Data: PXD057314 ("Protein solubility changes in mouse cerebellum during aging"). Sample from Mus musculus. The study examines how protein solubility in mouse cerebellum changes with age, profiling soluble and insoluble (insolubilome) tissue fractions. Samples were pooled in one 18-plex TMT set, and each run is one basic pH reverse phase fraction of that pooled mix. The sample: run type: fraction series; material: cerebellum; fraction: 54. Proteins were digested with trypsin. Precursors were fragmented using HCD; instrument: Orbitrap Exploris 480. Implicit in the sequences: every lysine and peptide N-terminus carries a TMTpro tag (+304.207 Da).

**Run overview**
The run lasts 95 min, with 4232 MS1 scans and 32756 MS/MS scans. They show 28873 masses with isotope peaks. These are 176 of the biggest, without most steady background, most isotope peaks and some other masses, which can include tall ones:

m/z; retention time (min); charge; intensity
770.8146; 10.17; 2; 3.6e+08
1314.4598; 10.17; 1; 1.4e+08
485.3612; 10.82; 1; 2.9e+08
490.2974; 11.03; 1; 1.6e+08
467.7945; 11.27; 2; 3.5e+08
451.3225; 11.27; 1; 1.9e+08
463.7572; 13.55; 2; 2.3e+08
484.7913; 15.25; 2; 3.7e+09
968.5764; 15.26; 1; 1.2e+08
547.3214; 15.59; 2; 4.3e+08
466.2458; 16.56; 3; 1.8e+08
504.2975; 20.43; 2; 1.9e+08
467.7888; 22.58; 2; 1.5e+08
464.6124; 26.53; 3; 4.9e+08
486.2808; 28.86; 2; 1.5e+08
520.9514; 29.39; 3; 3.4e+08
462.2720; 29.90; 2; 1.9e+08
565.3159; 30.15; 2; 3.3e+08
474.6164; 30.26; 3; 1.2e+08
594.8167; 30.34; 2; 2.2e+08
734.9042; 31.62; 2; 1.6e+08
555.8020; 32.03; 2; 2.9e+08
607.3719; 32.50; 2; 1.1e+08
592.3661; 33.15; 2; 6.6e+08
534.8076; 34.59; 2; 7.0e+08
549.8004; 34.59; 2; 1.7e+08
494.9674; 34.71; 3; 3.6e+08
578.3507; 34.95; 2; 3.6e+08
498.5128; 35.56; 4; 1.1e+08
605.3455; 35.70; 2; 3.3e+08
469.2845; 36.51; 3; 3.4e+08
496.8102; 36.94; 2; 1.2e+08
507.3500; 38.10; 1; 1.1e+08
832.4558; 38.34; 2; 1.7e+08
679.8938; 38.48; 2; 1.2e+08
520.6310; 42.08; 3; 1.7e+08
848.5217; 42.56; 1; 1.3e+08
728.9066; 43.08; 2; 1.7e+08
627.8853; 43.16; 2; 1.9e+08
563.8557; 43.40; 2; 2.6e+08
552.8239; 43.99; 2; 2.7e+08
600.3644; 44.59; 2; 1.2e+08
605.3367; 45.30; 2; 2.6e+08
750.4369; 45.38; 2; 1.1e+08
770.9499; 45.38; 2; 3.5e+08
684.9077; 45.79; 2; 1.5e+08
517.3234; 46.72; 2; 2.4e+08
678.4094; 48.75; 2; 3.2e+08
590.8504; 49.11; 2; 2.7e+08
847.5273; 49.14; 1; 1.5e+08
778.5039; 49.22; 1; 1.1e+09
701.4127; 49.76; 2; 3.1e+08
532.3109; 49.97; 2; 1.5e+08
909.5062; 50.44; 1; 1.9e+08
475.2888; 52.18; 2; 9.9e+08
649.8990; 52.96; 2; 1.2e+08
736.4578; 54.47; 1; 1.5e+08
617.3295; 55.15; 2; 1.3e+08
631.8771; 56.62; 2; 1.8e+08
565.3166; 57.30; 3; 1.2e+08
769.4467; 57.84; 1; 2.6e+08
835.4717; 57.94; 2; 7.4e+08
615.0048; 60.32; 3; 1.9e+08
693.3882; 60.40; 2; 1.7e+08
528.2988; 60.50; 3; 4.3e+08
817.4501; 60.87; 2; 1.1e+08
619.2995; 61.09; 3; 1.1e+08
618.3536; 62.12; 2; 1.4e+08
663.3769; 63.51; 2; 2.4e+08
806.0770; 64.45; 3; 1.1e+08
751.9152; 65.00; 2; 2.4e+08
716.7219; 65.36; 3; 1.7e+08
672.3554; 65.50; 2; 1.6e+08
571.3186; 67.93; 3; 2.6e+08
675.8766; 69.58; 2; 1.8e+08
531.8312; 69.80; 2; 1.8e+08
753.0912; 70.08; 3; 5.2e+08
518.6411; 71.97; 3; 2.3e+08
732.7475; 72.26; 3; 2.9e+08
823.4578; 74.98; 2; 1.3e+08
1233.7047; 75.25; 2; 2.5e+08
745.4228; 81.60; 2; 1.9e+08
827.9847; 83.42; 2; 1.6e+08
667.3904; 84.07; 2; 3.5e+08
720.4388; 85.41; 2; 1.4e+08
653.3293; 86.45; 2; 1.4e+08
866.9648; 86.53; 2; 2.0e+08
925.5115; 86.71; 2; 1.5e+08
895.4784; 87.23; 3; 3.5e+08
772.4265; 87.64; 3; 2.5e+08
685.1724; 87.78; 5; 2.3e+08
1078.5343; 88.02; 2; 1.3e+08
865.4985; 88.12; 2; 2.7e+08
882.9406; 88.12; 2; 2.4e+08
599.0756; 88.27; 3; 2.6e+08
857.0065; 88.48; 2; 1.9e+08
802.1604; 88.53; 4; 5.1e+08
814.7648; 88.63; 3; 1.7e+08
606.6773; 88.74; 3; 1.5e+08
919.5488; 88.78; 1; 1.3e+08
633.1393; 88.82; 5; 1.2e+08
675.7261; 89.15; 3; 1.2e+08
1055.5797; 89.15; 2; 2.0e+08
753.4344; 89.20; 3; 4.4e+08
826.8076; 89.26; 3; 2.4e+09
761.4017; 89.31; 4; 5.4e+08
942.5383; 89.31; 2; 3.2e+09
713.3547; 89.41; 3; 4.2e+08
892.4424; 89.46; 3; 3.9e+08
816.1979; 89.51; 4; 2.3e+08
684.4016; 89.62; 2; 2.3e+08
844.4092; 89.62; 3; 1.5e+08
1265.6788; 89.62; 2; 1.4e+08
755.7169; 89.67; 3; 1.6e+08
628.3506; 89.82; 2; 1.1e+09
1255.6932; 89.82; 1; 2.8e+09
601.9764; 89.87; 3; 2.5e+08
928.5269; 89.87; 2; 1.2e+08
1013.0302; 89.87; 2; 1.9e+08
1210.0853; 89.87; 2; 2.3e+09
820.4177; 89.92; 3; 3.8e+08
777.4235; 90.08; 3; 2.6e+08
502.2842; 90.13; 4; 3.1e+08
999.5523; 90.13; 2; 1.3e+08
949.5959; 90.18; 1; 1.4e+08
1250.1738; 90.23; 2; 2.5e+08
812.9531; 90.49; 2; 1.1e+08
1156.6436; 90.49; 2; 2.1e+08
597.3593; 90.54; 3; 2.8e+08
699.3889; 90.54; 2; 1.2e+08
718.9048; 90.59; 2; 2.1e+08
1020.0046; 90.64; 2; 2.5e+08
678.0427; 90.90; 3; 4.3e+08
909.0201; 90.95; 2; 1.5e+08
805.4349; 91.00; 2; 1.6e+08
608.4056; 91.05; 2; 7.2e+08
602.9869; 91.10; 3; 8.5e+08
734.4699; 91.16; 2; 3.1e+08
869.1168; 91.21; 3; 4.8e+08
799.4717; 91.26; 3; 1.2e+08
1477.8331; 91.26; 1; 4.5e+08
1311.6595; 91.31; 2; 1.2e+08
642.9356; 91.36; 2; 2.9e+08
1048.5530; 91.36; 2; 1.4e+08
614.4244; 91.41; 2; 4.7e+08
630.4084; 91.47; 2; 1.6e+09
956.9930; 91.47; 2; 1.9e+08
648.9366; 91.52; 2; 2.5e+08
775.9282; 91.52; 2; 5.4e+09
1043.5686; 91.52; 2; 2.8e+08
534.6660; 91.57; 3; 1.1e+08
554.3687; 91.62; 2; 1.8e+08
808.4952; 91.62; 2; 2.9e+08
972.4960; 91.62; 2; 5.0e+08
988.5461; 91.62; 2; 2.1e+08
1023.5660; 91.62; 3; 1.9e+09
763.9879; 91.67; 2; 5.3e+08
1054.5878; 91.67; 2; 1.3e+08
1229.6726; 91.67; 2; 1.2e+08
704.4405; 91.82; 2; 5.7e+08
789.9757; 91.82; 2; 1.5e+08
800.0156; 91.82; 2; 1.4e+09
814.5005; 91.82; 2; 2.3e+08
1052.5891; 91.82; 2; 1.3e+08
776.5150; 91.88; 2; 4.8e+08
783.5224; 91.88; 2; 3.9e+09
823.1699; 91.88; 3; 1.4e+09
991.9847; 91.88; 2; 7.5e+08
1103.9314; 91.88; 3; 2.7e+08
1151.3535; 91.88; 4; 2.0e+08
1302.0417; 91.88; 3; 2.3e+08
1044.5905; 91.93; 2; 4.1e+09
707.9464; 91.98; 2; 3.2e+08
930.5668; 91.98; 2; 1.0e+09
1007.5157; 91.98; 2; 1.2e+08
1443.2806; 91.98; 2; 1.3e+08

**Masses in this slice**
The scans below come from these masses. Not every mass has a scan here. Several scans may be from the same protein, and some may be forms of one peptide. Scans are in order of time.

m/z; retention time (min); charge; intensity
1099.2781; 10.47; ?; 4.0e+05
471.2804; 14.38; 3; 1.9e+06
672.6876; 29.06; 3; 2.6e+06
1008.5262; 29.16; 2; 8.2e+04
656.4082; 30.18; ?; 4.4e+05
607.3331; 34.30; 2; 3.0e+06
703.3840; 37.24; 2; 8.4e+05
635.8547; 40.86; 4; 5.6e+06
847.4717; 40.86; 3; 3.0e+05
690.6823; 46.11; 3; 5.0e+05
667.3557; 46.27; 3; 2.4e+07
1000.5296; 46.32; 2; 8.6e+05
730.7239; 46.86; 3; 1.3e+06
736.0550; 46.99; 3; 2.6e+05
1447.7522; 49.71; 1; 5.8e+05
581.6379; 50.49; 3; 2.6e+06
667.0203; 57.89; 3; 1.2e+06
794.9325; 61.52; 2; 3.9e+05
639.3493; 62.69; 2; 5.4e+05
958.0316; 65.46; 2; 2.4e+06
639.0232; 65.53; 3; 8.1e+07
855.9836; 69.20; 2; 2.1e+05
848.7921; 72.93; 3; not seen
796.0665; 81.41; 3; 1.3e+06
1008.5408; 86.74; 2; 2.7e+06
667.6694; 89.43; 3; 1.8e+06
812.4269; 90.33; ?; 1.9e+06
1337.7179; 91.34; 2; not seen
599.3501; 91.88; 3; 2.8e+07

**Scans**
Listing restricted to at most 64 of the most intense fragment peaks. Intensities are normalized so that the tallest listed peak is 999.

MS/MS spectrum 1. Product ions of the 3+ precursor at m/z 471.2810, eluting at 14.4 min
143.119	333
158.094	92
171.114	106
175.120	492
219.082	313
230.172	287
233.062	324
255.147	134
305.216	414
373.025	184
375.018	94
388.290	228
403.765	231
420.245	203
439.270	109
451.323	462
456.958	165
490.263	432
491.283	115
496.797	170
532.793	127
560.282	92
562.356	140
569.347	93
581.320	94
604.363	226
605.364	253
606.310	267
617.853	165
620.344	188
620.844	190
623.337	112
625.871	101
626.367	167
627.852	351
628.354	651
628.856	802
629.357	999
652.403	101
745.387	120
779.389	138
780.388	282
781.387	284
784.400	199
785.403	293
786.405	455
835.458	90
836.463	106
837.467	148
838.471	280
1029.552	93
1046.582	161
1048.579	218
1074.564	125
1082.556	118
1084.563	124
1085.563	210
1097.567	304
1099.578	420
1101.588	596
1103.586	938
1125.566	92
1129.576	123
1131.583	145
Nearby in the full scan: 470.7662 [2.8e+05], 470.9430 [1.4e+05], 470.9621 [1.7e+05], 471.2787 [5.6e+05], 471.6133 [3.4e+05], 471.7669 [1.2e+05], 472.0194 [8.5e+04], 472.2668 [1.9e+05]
Interpreted peaks: 451.323: y1 +K, 403.765: y4^2+ +RAQ, 496.797: y6^2+ +AD, 420.245: b1 +D, 491.283: b2 +A, 606.310: b3 +D, 562.356: y2-NH3, 745.387: b4-NH3, 305.216: cleaved tag
Putative peptide: DADRAQK
Estimated probability: 90%
Runners-up: nothing close

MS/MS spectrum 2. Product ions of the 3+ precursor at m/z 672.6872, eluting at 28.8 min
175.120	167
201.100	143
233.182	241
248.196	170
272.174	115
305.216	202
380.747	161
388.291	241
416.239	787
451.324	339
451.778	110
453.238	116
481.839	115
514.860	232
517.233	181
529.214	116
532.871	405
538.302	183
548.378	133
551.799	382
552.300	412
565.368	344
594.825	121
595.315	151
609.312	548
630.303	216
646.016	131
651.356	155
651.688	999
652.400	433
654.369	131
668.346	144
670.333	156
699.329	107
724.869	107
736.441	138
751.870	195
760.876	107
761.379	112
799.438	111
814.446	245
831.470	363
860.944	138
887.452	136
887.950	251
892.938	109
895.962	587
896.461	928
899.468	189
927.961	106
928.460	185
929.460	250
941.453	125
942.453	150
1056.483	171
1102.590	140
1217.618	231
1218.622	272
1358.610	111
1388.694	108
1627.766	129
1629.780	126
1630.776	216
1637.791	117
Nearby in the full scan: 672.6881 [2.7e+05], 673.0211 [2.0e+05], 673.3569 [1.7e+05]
Interpreted peaks: 451.324: y1 +K, 565.368: y2 +N, 652.400: y3 +S, 799.438: y4 +M[Oxidation], 831.470: b5, 416.239: b5^2+, 1102.590: b8 +VGD, 551.799: b8^2+, 1217.618: b9 +D, 609.312: b9^2+, 896.461: y5-H2O, 814.446: b5-NH3, 651.356: parent-CH4SO^3+, 305.216: cleaved tag, 552.300: b8^2+ 13C, 1218.622: b9 13C
Putative peptide: RAPSDVGDDM[Oxidation]SNK
Estimated probability: 99%
Runners-up: nothing close

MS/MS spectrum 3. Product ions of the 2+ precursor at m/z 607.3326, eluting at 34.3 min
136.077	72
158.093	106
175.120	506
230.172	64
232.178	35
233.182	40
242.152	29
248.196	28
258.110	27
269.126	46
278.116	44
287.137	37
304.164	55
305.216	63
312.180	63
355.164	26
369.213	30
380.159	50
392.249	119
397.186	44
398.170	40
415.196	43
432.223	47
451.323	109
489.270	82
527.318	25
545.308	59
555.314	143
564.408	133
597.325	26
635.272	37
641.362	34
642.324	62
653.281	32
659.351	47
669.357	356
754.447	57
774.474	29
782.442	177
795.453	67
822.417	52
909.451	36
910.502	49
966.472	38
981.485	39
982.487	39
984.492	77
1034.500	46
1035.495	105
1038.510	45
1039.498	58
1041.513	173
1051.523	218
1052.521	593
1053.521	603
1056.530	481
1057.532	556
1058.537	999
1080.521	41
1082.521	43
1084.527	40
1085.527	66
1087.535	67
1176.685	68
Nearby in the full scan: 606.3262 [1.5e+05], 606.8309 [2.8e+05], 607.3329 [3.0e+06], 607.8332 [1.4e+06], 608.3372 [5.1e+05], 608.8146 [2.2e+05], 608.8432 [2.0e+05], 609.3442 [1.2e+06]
Interpreted peaks: 175.120: y1 +R, 304.164: y2 +E, 432.223: y3 +Q, 545.308: y4 +L, 659.351: y5 +N, 822.417: y6 +Y, 392.249: b1 +S, 555.314: b2 +Y, 669.357: b3 +N, 782.442: b4 +L, 910.502: b5 +Q, 158.093: y1-NH3, 287.137: y2-NH3, 415.196: y3-NH3, 642.324: y5-NH3, 527.318: a2, 641.362: a3, 754.447: a4, 136.077: imm. Y, 305.216: cleaved tag
Putative peptide: SYNLQER
Estimated probability: 99%
Runners-up: nothing close

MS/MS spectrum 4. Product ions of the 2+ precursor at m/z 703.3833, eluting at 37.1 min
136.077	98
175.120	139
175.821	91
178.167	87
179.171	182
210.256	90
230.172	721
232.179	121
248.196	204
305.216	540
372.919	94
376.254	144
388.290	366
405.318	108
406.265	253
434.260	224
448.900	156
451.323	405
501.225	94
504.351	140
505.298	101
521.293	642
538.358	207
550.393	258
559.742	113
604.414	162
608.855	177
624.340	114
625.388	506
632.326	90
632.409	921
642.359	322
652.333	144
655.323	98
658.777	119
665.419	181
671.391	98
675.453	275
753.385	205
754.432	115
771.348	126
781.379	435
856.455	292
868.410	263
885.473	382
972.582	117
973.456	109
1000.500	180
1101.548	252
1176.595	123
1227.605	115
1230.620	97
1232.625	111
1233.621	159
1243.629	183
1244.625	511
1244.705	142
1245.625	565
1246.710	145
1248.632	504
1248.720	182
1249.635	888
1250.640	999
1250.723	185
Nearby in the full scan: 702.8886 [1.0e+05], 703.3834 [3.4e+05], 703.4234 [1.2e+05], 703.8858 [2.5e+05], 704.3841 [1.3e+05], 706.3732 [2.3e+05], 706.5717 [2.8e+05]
Interpreted peaks: 451.323: y1 +K, 538.358: y2 +S, 625.388: y3 +S, 754.432: y4 +E, 885.473: y5 +M, 1000.500: y6 +D, 406.265: b1 +T, 521.293: b2 +D, 652.333: b3 +M, 781.379: b4 +E, 868.410: b5 +S, 624.340: a3, 753.385: a4, 305.216: cleaved tag
Putative peptide: TDMESSK
Estimated probability: 99%
Runners-up: nothing close
Apparently also in the isolation window: EAHVDVK (2+, m/z 703.42): 505.298: b2, 550.393: y2, 642.359: b3, 665.419: y3, 856.455: b5, 972.582: y6

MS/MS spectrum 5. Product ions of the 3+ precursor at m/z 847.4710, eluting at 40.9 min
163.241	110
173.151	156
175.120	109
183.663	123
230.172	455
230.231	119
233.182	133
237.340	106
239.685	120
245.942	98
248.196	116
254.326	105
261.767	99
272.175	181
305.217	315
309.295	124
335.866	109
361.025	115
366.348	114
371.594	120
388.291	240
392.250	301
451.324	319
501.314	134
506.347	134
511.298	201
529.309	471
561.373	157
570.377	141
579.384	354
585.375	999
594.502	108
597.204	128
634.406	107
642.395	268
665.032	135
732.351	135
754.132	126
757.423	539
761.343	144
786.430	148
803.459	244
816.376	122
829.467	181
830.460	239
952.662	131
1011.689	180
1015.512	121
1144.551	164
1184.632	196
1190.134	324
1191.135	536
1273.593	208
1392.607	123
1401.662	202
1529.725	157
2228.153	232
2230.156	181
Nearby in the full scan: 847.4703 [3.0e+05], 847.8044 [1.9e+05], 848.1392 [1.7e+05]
Interpreted peaks: 451.324: y1 +K, 579.384: y2 +Q, 1011.689: y3 +K, 506.347: y3^2+, 570.377: y4^2+ +Q, 634.406: y5^2+ +Q, 392.250: b1 +S, 529.309: b2 +H, 642.395: b3 +L, 757.423: b4 +D, 1015.512: b6 +EE, 1144.551: b7 +E, 1273.593: b8 +E, 1401.662: b9 +Q, 1529.725: b10 +Q, 561.373: y2-H2O, 511.298: b2-H2O, 501.314: a2, 305.217: cleaved tag
Putative peptide: SHLDEEEEQQKQK
Estimated probability: 99%
Runners-up: nothing close

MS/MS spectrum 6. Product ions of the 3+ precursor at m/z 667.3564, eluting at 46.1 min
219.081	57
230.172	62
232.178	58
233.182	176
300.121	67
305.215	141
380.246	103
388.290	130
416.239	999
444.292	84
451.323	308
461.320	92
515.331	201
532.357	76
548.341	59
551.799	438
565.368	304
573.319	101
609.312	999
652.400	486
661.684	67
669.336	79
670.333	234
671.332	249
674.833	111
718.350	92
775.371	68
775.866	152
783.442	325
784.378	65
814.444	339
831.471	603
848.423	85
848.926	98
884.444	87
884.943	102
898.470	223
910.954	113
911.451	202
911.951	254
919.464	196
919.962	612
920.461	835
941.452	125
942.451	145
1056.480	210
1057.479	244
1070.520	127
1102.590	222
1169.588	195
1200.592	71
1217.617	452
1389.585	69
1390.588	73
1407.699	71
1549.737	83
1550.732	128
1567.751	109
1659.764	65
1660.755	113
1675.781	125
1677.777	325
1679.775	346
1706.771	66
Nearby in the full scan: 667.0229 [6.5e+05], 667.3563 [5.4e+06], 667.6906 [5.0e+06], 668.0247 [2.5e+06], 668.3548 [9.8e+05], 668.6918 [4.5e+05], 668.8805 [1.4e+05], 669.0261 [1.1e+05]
Against scan 2, the neutral mass is about 15.99 Da lighter. Recurring here: that scan's b5^2+, b8, b8^2+, b9, b9^2+, y1, y2 and y3. Moved by the same mass: scan 2's y4 to 783.442.
Interpreted peaks: 451.323: y1 +K, 565.368: y2 +N, 652.400: y3 +S, 783.442: y4 +M, 898.470: y5 +D, 1070.520: y7 +GD, 1169.588: y8 +V, 461.320: b1 +R, 532.357: b2 +A, 831.471: b5 +PSD, 416.239: b5^2+, 1102.590: b8 +VGD, 551.799: b8^2+, 1217.617: b9 +D, 609.312: b9^2+, 674.833: b10^2+ +M, 718.350: b11^2+ +S, 1549.737: b12 +N, 775.371: b12^2+, 548.341: y2-NH3, 515.331: b2-NH3, 814.444: b5-NH3, 1200.592: b9-NH3, 661.684: parent-NH3^3+, 219.081: int MS, 300.121: int PSD, 305.215: cleaved tag, 1550.732: b12 13C
Putative peptide: RAPSDVGDDMSNK
Estimated probability: 99%
Runners-up: nothing close

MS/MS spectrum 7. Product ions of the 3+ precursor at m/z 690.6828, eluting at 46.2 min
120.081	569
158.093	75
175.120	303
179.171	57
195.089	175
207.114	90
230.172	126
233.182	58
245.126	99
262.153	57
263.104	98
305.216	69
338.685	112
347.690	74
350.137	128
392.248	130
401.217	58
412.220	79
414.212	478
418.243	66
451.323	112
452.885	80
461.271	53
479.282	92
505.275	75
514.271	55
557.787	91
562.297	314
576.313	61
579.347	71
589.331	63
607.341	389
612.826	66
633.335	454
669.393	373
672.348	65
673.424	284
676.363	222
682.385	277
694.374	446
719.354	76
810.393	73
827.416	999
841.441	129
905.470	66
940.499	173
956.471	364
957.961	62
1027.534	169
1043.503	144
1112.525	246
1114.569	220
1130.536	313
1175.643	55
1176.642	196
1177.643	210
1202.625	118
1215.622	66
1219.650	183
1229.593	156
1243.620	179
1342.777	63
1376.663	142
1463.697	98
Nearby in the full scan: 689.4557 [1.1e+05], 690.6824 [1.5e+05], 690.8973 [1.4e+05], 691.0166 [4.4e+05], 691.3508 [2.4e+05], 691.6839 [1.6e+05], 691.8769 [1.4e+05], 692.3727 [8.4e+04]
Interpreted peaks: 175.120: y1 +R, 262.153: y2 +S, 418.243: y4 +GV, 505.275: y5 +S, 562.297: y6 +G, 633.335: y7 +A, 827.416: y9 +HG, 414.212: y9^2+, 940.499: y10 +L, 1027.534: y11 +S, 514.271: y11^2+, 1114.569: y12 +S, 557.787: y12^2+, 1229.593: y13 +D, 1376.663: y14 +F, 1463.697: y15 +S, 392.248: b1 +S, 479.282: b2 +S, 607.341: b3 +Q, 694.374: b4 +S, 841.441: b5 +F, 956.471: b6 +D, 1043.503: b7 +S, 1130.536: b8 +S, 1243.620: b9 +L, 719.354: b11^2+ +HG, 158.093: y1-NH3, 245.126: y2-NH3, 401.217: y4-NH3, 672.348: y8-H2O, 810.393: y9-NH3, 461.271: b2-H2O, 589.331: b3-H2O, 676.363: b4-H2O, 1112.525: b8-H2O, 579.347: a3, 1215.622: a9, 195.089: int HG, 263.104: int FD, 350.137: int SFD, 120.081: imm. F, 305.216: cleaved tag
Putative peptide: SSQSFDSSLHGAGSGVSR
Estimated probability: 99%
Runners-up: nothing close

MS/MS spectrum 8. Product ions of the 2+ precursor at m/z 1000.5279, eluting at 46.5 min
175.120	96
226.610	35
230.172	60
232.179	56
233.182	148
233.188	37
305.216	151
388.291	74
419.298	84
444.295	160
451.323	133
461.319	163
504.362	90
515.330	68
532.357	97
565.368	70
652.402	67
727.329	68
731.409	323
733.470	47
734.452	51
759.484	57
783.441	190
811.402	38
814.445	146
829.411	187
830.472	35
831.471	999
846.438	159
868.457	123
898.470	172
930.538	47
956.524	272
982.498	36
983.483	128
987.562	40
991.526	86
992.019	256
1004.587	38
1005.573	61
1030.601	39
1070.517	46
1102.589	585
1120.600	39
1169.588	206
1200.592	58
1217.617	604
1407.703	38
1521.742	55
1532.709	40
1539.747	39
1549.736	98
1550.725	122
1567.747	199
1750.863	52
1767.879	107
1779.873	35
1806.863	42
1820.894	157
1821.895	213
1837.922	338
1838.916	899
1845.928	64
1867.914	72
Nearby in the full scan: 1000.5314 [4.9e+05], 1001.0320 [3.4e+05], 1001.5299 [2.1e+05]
Same neutral mass as scan 6, in a different charge state and at about the same time. Shared peaks include scan 6's b12, y1, y2, y3, y4, y5, y7 and y8.
Interpreted peaks: 451.323: y1 +K, 565.368: y2 +N, 652.402: y3 +S, 783.441: y4 +M, 898.470: y5 +D, 1070.517: y7 +GD, 1169.588: y8 +V, 1539.747: y12, 461.319: b1 +R, 532.357: b2 +A, 831.471: b5 +PSD, 930.538: b6 +V, 987.562: b7 +G, 1102.589: b8 +D, 1217.617: b9 +D, 1549.736: b12 +MSN, 1521.742: y12-H2O, 515.330: b2-NH3, 814.445: b5-NH3, 1200.592: b9-NH3, 1532.709: b12-NH3, 504.362: a2, 991.526: parent-H2O^2+, 992.019: parent-NH3^2+, 305.216: cleaved tag
Putative peptide: RAPSDVGDDMSNK
Estimated probability: 99%
Runners-up: nothing close

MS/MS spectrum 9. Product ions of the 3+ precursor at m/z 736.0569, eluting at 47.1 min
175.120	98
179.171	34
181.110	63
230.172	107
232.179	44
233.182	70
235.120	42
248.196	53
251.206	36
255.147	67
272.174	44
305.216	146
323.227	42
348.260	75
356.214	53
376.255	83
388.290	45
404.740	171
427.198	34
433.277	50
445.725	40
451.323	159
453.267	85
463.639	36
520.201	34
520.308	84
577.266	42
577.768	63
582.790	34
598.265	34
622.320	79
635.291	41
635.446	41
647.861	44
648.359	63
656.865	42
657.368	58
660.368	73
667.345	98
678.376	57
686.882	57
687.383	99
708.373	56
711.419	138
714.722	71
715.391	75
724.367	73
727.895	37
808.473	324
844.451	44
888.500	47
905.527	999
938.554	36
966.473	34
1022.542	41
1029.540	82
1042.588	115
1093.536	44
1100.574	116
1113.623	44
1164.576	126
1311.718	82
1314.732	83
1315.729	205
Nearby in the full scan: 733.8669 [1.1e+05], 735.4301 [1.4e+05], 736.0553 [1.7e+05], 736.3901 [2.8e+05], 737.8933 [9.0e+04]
Interpreted peaks: 175.120: y1 +R, 272.174: y2 +P, 711.419: y6, 356.214: y6^2+, 808.473: y7 +P, 404.740: y7^2+, 905.527: y8 +P, 453.267: y8^2+, 1042.588: y9 +H, 1113.623: y10 +A, 433.277: b1 +Q, 520.308: b2 +S, 667.345: b3 +M[Oxidation], 724.367: b4 +G, 1093.536: b8, 1164.576: b9 +A, 255.147: y2-NH3, 888.500: y8-NH3, 660.368: b4-CH4SO, 844.451: b6-CH4SO, 1029.540: b8-CH4SO, 1100.574: b9-CH4SO, 714.722: parent-CH4SO^3+, 235.120: int HP, 305.216: cleaved tag
Putative peptide: QSM[Oxidation]GPSGQAHPPPQTLPR
Estimated probability: 99%
Runners-up: nothing close

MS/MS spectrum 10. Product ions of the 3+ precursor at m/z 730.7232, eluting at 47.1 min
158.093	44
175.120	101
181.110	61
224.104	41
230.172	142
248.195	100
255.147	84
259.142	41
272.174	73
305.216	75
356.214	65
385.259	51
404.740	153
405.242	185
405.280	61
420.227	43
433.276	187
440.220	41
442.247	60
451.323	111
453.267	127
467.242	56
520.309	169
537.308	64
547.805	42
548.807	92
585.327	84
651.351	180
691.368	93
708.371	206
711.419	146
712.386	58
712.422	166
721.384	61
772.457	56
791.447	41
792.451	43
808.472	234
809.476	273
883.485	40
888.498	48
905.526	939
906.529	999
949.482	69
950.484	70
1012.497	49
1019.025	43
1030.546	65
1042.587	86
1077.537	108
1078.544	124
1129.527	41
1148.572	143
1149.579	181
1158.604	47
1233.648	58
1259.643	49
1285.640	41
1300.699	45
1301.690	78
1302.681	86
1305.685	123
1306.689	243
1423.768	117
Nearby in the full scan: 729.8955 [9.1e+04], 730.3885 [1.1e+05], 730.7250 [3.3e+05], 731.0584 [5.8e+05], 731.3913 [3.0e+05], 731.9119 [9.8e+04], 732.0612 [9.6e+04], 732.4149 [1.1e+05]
Against scan 9, the neutral mass is about 16.00 Da lighter. Shared peaks include that scan's y2, y6, y6^2+, y7, y7^2+, y8, y8^2+ and y9. Shifted by that mass: scan 9's b3 to 651.351, b4 to 708.371, b8 to 1077.537, b9 to 1148.572.
Interpreted peaks: 175.120: y1 +R, 272.174: y2 +P, 385.259: y3 +L, 711.419: y6 +PQT, 356.214: y6^2+, 808.472: y7 +P, 404.740: y7^2+, 905.526: y8 +P, 453.267: y8^2+, 1042.587: y9 +H, 433.276: b1 +Q, 520.309: b2 +S, 651.351: b3 +M, 708.371: b4 +G, 949.482: b7 +PSG, 1077.537: b8 +Q, 1148.572: b9 +A, 1285.640: b10 +H, 158.093: y1-NH3, 255.147: y2-NH3, 791.447: y7-NH3, 888.498: y8-NH3, 548.807: y10-NH3^2+, 405.280: a1, 420.227: int PPPQ, 537.308: int PPQTL, 305.216: cleaved tag, 906.529: y8 13C, 950.484: b7 13C, 1078.544: b8 13C, 1149.579: b9 13C
Putative peptide: QSMGPSGQAHPPPQTLPR
Estimated probability: 99%
Runners-up: nothing close

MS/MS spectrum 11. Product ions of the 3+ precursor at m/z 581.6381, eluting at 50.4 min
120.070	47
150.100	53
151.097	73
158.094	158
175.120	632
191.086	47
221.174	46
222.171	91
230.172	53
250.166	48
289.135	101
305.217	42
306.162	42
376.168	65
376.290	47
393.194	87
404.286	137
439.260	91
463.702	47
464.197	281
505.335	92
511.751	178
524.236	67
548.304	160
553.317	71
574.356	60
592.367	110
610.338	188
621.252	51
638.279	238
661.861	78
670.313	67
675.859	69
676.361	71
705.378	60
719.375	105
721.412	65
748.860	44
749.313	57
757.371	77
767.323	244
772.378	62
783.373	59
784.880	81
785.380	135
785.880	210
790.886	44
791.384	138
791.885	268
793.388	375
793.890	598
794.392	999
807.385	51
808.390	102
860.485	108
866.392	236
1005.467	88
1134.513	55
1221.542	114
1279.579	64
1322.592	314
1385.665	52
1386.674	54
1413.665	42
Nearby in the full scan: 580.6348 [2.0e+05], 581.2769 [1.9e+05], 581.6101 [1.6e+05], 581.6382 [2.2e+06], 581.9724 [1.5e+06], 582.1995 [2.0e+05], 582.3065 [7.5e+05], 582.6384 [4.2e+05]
Interpreted peaks: 175.120: y1 +R, 306.162: y2 +M, 393.194: y3 +S, 524.236: y4 +M, 638.279: y5 +N, 767.323: y6 +E, 866.392: y7 +V, 511.751: y8^2+ +R, 670.313: y11^2+ +TSE, 404.286: b1 +V, 505.335: b2 +T, 592.367: b3 +S, 721.412: b4 +E, 439.260: b5^2+ +R, 553.317: b7^2+ +VE, 610.338: b8^2+ +N, 675.859: b9^2+ +M, 719.375: b10^2+ +S, 158.094: y1-NH3, 289.135: y2-NH3, 376.168: y3-NH3, 621.252: y5-NH3, 749.313: y6-H2O, 1005.467: y8-NH3, 1134.513: y9-NH3, 1221.542: y10-NH3, 1322.592: y11-NH3, 574.356: b3-H2O, 860.485: b5-NH3, 376.290: a1, 305.217: cleaved tag, 676.361: b9^2+ 13C
Putative peptide: VTSERVENMSMR
Estimated probability: 99%
Runners-up: nothing close

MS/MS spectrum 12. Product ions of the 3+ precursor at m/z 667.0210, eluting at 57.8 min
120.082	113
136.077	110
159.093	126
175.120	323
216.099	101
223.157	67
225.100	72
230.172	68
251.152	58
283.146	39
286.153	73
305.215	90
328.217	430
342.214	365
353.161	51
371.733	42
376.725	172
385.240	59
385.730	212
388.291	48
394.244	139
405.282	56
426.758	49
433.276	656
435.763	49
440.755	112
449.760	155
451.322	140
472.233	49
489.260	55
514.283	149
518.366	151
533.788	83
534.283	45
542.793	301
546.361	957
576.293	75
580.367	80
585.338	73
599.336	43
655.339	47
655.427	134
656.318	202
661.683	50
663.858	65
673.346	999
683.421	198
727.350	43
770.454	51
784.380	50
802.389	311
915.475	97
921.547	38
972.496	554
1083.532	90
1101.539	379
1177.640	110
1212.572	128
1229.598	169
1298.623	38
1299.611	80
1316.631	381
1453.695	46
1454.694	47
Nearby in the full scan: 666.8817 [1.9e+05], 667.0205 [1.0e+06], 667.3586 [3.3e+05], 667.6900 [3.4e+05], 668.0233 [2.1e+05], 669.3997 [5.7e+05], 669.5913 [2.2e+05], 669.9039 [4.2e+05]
Interpreted peaks: 175.120: y1 +R, 489.260: y3 +WQ, 576.293: y4 +S, 673.346: y5 +P, 802.389: y6 +E, 915.475: y7 +I, 972.496: y8 +G, 1101.539: y9 +E, 1229.598: y10 +Q, 1316.631: y11 +S, 1453.695: y12 +H, 727.350: y12^2+, 433.276: b1 +Q, 546.361: b2 +L, 683.421: b3 +H, 342.214: b3^2+, 770.454: b4 +S, 385.730: b4^2+, 449.760: b5^2+ +Q, 514.283: b6^2+ +E, 542.793: b7^2+ +G, 599.336: b8^2+ +I, 663.858: b9^2+ +E, 286.153: y2-NH3, 472.233: y3-NH3, 655.339: y5-H2O, 656.318: y5-NH3, 784.380: y6-H2O, 1083.532: y9-H2O, 1212.572: y10-NH3, 1298.623: y11-H2O, 1299.611: y11-NH3, 376.725: b4-H2O^2+, 440.755: b5-H2O^2+, 533.788: b7-H2O^2+, 534.283: b7-NH3^2+, 405.282: a1, 518.366: a2, 655.427: a3, 216.099: int SQ, 223.157: int LH-CO, 225.100: int HS, 251.152: int LH, 353.161: int HSQ, 159.093: imm. W, 305.215: cleaved tag, 1454.694: y12 13C
Putative peptide: QLHSQEGIEPSWQR
Estimated probability: 99%
Runners-up: nothing close

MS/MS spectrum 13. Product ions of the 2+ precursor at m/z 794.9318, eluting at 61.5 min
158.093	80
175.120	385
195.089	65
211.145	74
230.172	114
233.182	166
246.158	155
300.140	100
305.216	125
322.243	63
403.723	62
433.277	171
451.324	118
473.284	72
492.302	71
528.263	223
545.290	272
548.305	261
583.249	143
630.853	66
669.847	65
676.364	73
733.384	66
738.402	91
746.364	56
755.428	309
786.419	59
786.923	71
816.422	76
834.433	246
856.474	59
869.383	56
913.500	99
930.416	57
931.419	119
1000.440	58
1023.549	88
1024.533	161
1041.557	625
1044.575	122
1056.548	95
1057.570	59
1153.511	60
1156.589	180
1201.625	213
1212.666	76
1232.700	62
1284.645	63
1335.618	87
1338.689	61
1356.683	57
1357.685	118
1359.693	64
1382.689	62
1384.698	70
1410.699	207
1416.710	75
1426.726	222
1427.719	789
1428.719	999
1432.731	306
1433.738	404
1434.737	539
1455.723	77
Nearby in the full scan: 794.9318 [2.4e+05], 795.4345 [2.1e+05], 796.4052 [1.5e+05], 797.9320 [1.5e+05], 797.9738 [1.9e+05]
Interpreted peaks: 175.120: y1 +R, 246.158: y2 +A, 545.290: y5 +PAM, 755.428: y7 +PL, 856.474: y8 +T, 913.500: y9 +G, 1041.557: y10 +Q, 1156.589: y11 +D, 433.277: b1 +Q, 548.305: b2 +D, 676.364: b3 +Q, 733.384: b4 +G, 834.433: b5 +T, 1044.575: b7 +PL, 1212.666: b9 +PA, 158.093: y1-NH3, 528.263: y5-NH3, 738.402: y7-NH3, 1023.549: y10-H2O, 1024.533: y10-NH3, 816.422: b5-H2O, 786.419: parent-NH3^2+, 300.140: int PAM, 305.216: cleaved tag, 786.923: parent-NH3^2+ 13C
Putative peptide: QDQGTPLPAMAR
Estimated probability: 99%
Runners-up: nothing close

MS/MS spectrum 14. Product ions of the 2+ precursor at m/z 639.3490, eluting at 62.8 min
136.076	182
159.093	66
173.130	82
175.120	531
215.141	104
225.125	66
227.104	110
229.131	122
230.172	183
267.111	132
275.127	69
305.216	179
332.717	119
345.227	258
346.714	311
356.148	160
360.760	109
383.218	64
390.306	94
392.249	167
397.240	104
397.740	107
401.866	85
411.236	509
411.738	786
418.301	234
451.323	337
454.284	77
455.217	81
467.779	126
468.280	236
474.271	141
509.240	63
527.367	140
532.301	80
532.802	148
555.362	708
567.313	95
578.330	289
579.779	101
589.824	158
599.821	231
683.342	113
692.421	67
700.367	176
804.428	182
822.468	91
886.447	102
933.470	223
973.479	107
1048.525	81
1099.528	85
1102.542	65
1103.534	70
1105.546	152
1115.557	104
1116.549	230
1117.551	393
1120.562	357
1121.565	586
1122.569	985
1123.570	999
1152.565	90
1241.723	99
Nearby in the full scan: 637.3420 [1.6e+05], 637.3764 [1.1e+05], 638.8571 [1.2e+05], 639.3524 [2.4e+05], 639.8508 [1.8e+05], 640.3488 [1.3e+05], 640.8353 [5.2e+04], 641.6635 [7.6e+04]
Interpreted peaks: 175.120: y1 +R, 345.227: y3 +VA, 474.271: y4 +E, 700.367: y6 +PE, 886.447: y7 +W, 392.249: b1 +S, 578.330: b2 +W, 804.428: b4 +PE, 933.470: b5 +E, 229.131: y2-NH3, 683.342: y6-NH3, 159.093: imm. W, 305.216: cleaved tag
Putative peptide: SWPEEVAR
Estimated probability: 99%
Runners-up: nothing close

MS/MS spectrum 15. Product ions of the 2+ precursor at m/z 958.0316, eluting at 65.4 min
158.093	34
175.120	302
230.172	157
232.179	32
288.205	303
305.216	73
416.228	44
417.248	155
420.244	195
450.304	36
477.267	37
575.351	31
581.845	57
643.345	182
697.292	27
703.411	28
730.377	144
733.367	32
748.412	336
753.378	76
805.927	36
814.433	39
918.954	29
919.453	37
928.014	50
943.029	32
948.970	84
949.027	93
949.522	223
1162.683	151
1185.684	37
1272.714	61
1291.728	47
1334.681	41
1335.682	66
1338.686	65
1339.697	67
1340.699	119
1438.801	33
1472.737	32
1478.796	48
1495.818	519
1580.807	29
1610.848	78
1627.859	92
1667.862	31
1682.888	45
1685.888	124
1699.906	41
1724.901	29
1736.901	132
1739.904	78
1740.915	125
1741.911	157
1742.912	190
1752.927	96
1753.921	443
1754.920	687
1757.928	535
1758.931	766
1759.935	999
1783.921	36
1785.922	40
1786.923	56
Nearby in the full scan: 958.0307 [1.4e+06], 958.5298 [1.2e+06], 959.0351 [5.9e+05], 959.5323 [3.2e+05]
Interpreted peaks: 175.120: y1 +R, 288.205: y2 +L, 417.248: y3 +E, 643.345: y5 +PE, 730.377: y6 +S, 1162.683: y7 +K, 581.845: y7^2+, 1291.728: y8 +E, 1438.801: y9 +F, 1495.818: y10 +G, 748.412: y10^2+, 420.244: b1 +D, 477.267: b2 +G, 753.378: b4 +FE, 1185.684: b5 +K, 1272.714: b6 +S, 1627.859: b9 +PEE, 814.433: b9^2+, 158.093: y1-NH3, 1478.796: y10-NH3, 949.027: parent-H2O^2+, 949.522: parent-NH3^2+, 305.216: cleaved tag
Putative peptide: DGFEKSPEELR
Estimated probability: 99%
Runners-up: nothing close

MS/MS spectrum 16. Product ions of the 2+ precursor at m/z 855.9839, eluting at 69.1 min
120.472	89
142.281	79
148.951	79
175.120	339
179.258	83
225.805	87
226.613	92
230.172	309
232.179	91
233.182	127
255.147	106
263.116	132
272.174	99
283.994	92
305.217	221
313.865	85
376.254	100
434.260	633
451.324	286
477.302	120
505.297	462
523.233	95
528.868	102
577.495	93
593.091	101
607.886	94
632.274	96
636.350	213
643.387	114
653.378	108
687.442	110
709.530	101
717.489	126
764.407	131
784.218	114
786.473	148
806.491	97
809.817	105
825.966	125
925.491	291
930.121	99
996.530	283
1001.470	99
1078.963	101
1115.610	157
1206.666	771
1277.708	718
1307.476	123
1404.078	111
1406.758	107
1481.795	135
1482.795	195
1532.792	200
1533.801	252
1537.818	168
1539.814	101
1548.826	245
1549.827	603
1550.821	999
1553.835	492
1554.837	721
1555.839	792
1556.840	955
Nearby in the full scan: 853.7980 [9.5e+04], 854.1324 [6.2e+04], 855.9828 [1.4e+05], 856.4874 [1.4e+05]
Interpreted peaks: 175.120: y1 +R, 653.378: y7, 925.491: y11, 996.530: y12 +A, 1206.666: y14 +PL, 1277.708: y15 +A, 434.260: b1 +E, 505.297: b2 +A, 786.473: b5 +PLA, 1115.610: b10, 636.350: y7-NH3, 764.407: y9-NH3, 477.302: a2, 305.217: cleaved tag
Putative peptide: EAPLAGSGAGPGPGLR
Estimated probability: 90%
Runners-up: nothing close

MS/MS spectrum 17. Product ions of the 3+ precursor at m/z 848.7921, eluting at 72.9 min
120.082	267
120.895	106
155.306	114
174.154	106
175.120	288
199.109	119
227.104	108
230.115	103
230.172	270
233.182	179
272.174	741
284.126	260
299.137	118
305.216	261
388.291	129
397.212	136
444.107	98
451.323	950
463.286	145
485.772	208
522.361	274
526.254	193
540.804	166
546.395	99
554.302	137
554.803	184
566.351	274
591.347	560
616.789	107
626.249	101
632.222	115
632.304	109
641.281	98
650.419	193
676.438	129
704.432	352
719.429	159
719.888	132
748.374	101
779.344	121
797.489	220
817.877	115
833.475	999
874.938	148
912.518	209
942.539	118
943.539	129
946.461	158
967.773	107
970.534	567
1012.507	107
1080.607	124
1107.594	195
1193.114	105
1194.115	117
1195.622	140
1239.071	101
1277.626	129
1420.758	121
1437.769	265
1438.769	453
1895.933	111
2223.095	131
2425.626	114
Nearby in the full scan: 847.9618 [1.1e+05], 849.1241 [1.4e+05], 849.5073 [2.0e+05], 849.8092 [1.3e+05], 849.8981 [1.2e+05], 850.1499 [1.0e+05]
Interpreted peaks: 451.323: y1 +K, 522.361: y2 +A, 650.419: y3 +Q, 797.489: y4 +F, 912.518: y5 +D, 1437.769: y10, 591.347: b3 +ATN, 704.432: b4 +I, 833.475: b5 +E, 970.534: b6 +H, 485.772: b6^2+, 1107.594: b7 +H, 554.302: b7^2+, 676.438: a4, 942.539: a6, 284.126: int PGE, 397.212: int PGEL, 526.254: int PGELE, 641.281: int PGELED, 120.082: imm. F, 305.216: cleaved tag, 554.803: b7^2+ 13C, 943.539: a6 13C, 1438.769: y10 13C
Putative peptide: ATNIEHHPGELEDFQAK
Estimated probability: 99%
Runners-up: nothing close

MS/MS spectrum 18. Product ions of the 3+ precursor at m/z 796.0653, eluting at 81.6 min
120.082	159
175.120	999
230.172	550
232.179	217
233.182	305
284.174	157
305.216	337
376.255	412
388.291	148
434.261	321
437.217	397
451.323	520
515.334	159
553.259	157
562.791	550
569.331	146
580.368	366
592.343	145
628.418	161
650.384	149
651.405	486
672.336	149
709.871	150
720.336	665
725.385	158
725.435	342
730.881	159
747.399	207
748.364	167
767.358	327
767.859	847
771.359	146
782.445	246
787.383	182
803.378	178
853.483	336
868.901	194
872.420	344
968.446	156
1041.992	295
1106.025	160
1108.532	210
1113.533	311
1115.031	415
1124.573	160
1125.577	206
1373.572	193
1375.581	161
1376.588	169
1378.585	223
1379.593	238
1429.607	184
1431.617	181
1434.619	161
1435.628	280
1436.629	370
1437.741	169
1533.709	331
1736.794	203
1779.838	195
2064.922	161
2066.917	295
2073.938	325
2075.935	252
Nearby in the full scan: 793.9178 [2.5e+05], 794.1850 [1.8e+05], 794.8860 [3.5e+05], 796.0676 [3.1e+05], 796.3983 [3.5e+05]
Interpreted peaks: 451.323: y1 +K, 580.368: y2 +E, 651.405: y3 +A, 782.445: y4 +M, 853.483: y5 +A, 434.261: b1 +E, 725.385: b3 +YQ, 1124.573: b6 +RQD, 562.791: b6^2+, 1533.709: b9 +YMD, 767.358: b9^2+, 968.446: b13^2+, 569.331: a2, 305.216: cleaved tag, 1125.577: b6 13C
Putative peptide: EYQRQDYMDAMAEK
Estimated probability: 99%
Runners-up: nothing close

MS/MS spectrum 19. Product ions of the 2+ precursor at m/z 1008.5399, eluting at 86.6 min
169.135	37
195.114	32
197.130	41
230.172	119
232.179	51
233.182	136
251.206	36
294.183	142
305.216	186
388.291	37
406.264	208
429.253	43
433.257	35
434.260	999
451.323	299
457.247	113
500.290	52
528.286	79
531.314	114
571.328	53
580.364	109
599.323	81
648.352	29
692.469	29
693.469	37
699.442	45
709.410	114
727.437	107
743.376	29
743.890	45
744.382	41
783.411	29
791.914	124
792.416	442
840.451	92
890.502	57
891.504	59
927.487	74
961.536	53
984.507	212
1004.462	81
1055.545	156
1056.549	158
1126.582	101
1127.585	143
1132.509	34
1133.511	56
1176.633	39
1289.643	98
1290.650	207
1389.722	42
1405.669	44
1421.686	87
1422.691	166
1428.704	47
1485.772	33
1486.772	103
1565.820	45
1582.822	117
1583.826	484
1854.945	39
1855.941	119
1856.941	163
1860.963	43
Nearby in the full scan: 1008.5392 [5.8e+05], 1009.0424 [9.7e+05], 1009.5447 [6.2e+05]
Interpreted peaks: 451.323: y1 +K, 580.364: y2 +E, 709.410: y3 +E, 840.451: y4 +M, 927.487: y5 +S, 984.507: y6 +G, 1055.545: y7 +A, 1126.582: y8 +A, 1289.643: y9 +Y, 1485.772: y11 +PV, 1582.822: y12 +P, 791.914: y12^2+, 434.260: b1 +E, 531.314: b2 +P, 727.437: b4 +PV, 890.502: b5 +Y, 961.536: b6 +A, 1176.633: b9 +AGS, 406.264: a1, 699.442: a4, 169.135: int PV-CO, 195.114: int PP, 197.130: int PV, 294.183: int PPV, 457.247: int PPVY, 528.286: int PPVYA, 599.323: int PPVYAA, 305.216: cleaved tag, 891.504: b5 13C, 1056.549: y7 13C
Putative peptide: EPPVYAAGSMEEK
Estimated probability: 99%
Runners-up: nothing close

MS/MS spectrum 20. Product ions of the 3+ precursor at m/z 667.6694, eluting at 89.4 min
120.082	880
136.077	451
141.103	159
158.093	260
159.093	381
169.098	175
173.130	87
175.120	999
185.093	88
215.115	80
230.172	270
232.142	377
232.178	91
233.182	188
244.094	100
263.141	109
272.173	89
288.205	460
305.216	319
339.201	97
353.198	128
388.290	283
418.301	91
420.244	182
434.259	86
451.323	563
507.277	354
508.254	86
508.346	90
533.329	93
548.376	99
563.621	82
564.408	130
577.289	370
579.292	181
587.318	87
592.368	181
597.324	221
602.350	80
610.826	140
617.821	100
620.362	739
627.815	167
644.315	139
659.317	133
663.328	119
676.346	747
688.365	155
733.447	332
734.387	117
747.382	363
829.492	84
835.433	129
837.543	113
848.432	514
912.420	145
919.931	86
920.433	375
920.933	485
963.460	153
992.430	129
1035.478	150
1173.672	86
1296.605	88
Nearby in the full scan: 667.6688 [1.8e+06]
Interpreted peaks: 175.120: y1 +R, 232.142: y2 +G, 508.254: y4 +FE, 579.292: y5 +A, 676.346: y6 +P, 747.382: y7 +A, 848.432: y8 +T, 963.460: y9 +D, 1296.605: y11 +FW, 353.198: b3^2+ +RDE, 577.289: b6^2+ +FWD, 627.815: b7^2+ +T, 663.328: b8^2+ +A, 158.093: y1-NH3, 215.115: y2-NH3, 659.317: y6-NH3, 688.365: b3-NH3, 835.433: b4-NH3, 141.103: int AP-CO, 169.098: int AP, 120.082: imm. F, 159.093: imm. W, 305.216: cleaved tag
Putative peptide: RDEFWDTAPAFEGR
Estimated probability: 98%
Runners-up: nothing close

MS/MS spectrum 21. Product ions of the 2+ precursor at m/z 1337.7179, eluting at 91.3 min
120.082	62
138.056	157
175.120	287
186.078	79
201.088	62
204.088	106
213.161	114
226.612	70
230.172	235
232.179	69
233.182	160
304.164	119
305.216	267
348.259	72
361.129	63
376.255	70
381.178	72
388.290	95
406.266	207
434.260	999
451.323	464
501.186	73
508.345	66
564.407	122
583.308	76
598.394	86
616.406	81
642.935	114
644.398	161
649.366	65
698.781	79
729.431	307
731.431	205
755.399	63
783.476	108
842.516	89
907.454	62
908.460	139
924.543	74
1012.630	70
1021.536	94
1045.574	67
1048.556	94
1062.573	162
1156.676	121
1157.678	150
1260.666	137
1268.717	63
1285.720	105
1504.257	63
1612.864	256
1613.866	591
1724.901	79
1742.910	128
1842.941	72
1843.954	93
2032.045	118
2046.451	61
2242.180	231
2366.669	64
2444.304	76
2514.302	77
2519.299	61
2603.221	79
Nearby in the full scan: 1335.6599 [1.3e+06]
Interpreted peaks: 175.120: y1 +R, 729.431: y7, 842.516: y8 +L, 1012.630: y10 +GI, 1156.676: y12 +GS, 1285.720: y13 +E, 1612.864: y16 +PTE, 434.260: b1 +E, 644.398: b3 +PL, 731.431: b4 +S, 1062.573: b7 +TTE, 1260.666: b9 +PT, 406.266: a1, 616.406: a3, 305.216: cleaved tag, 1157.678: y12 13C
Putative peptide: EPLSTTEPTEEGSGILPLGSVTR
Estimated probability: 99%
Runners-up: nothing close

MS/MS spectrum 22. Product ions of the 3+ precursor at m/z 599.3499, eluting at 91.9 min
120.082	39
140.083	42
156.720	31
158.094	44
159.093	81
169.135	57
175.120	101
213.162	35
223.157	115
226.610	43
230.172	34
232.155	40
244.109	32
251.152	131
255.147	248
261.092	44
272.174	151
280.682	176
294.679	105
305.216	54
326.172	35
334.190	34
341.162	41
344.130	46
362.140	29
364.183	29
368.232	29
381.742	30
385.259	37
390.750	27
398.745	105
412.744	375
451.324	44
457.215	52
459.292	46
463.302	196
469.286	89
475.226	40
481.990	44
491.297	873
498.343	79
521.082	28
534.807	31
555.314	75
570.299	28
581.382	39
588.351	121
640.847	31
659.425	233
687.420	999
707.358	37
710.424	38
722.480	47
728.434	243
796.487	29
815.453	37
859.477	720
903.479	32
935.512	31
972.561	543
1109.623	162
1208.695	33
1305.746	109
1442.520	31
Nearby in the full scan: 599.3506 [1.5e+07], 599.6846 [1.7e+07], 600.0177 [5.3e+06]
Interpreted peaks: 175.120: y1 +R, 272.174: y2 +P, 385.259: y3 +L, 498.343: y4 +L, 728.434: y6 +ET, 859.477: y7 +M, 972.561: y8 +L, 1109.623: y9 +H, 555.314: y9^2+, 1208.695: y10 +V, 1305.746: y11 +P, 491.297: b1 +W, 588.351: b2 +P, 687.420: b3 +V, 412.744: b4^2+ +H, 469.286: b5^2+ +L, 534.807: b6^2+ +M, 158.094: y1-NH3, 255.147: y2-NH3, 368.232: y3-NH3, 581.382: y5-H2O, 710.424: y6-H2O, 640.847: b8-H2O^2+, 463.302: a1, 659.425: a3, 223.157: int HL-CO, 251.152: int HL, 261.092: int ME, 334.190: int PVH, 344.130: int MET-H2O, 362.140: int MET, 475.226: int LMET, 707.358: int PVHLME, 159.093: imm. W, 305.216: cleaved tag
Putative peptide: WPVHLMETLLPR
Estimated probability: 99%
Runners-up: nothing close

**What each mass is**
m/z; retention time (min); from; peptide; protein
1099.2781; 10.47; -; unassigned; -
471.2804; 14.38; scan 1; DADRAQK; Cadps (or a close relative)
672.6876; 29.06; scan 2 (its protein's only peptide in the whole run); RAPSDVGDDM[Oxidation]SNK; Sdc4 (rests on one peptide)
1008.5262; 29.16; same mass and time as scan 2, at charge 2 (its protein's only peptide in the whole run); RAPSDVGDDM[Oxidation]SNK; Sdc4 (rests on one peptide)
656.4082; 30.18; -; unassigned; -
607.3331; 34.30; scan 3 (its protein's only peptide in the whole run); SYNLQER; Slc4a2 (rests on one peptide)
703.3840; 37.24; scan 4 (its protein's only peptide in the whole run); TDMESSK; Guk1 (rests on one peptide)
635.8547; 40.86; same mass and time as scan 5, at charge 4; SHLDEEEEQQKQK; Pdcl
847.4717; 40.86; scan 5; SHLDEEEEQQKQK; Pdcl
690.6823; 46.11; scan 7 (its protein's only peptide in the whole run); SSQSFDSSLHGAGSGVSR; Slain1 (rests on one peptide)
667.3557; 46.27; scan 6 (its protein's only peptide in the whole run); RAPSDVGDDMSNK; Sdc4 (rests on one peptide)
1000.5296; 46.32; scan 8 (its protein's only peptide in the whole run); RAPSDVGDDMSNK; Sdc4 (rests on one peptide)
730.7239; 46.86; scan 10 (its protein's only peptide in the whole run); QSMGPSGQAHPPPQTLPR; Rbm12 (rests on one peptide)
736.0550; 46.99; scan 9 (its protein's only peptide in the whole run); QSM[Oxidation]GPSGQAHPPPQTLPR; Rbm12 (rests on one peptide)
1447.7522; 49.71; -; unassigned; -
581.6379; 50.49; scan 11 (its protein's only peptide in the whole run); VTSERVENMSMR; Trpm3 (or a close relative) (rests on one peptide)
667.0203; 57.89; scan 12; QLHSQEGIEPSWQR; Ubtd1
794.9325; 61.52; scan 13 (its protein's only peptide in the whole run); QDQGTPLPAMAR; Ptpn14 (rests on one peptide)
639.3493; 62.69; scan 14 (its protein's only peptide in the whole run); SWPEEVAR; Setd1a (rests on one peptide)
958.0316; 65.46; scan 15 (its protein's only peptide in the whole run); DGFEKSPEELR; Tst (rests on one peptide)
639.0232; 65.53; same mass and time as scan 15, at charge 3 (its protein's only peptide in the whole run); DGFEKSPEELR; Tst (rests on one peptide)
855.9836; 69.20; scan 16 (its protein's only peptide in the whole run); EAPLAGSGAGPGPGLR; Tmem271rt (rests on one peptide)
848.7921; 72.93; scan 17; ATNIEHHPGELEDFQAK; Mprip
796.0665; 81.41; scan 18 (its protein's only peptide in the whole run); EYQRQDYMDAMAEK; Prkrip1 (rests on one peptide)
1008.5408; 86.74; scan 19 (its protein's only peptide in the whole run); EPPVYAAGSMEEK; Znf512 (rests on one peptide)
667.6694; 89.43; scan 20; RDEFWDTAPAFEGR; Ubtd1 (or a close relative)
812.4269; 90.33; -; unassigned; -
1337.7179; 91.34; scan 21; EPLSTTEPTEEGSGILPLGSVTR; Mprip
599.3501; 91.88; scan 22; WPVHLMETLLPR; Pygm

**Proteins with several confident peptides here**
- Scans 12 and 20: 2 peptides of Ubiquitin domain-containing protein 1 (Ubtd1, Q91WB7). These scans cover residues 51-64 and 177-190 of its 227 residues. 1 of the peptides could also come from a close relative.
- Scans 17 and 21: 2 peptides of Myosin phosphatase Rho-interacting protein (Mprip, Q5SWZ5). These scans cover residues 1074-1096 and 1295-1311 of its 2269 residues.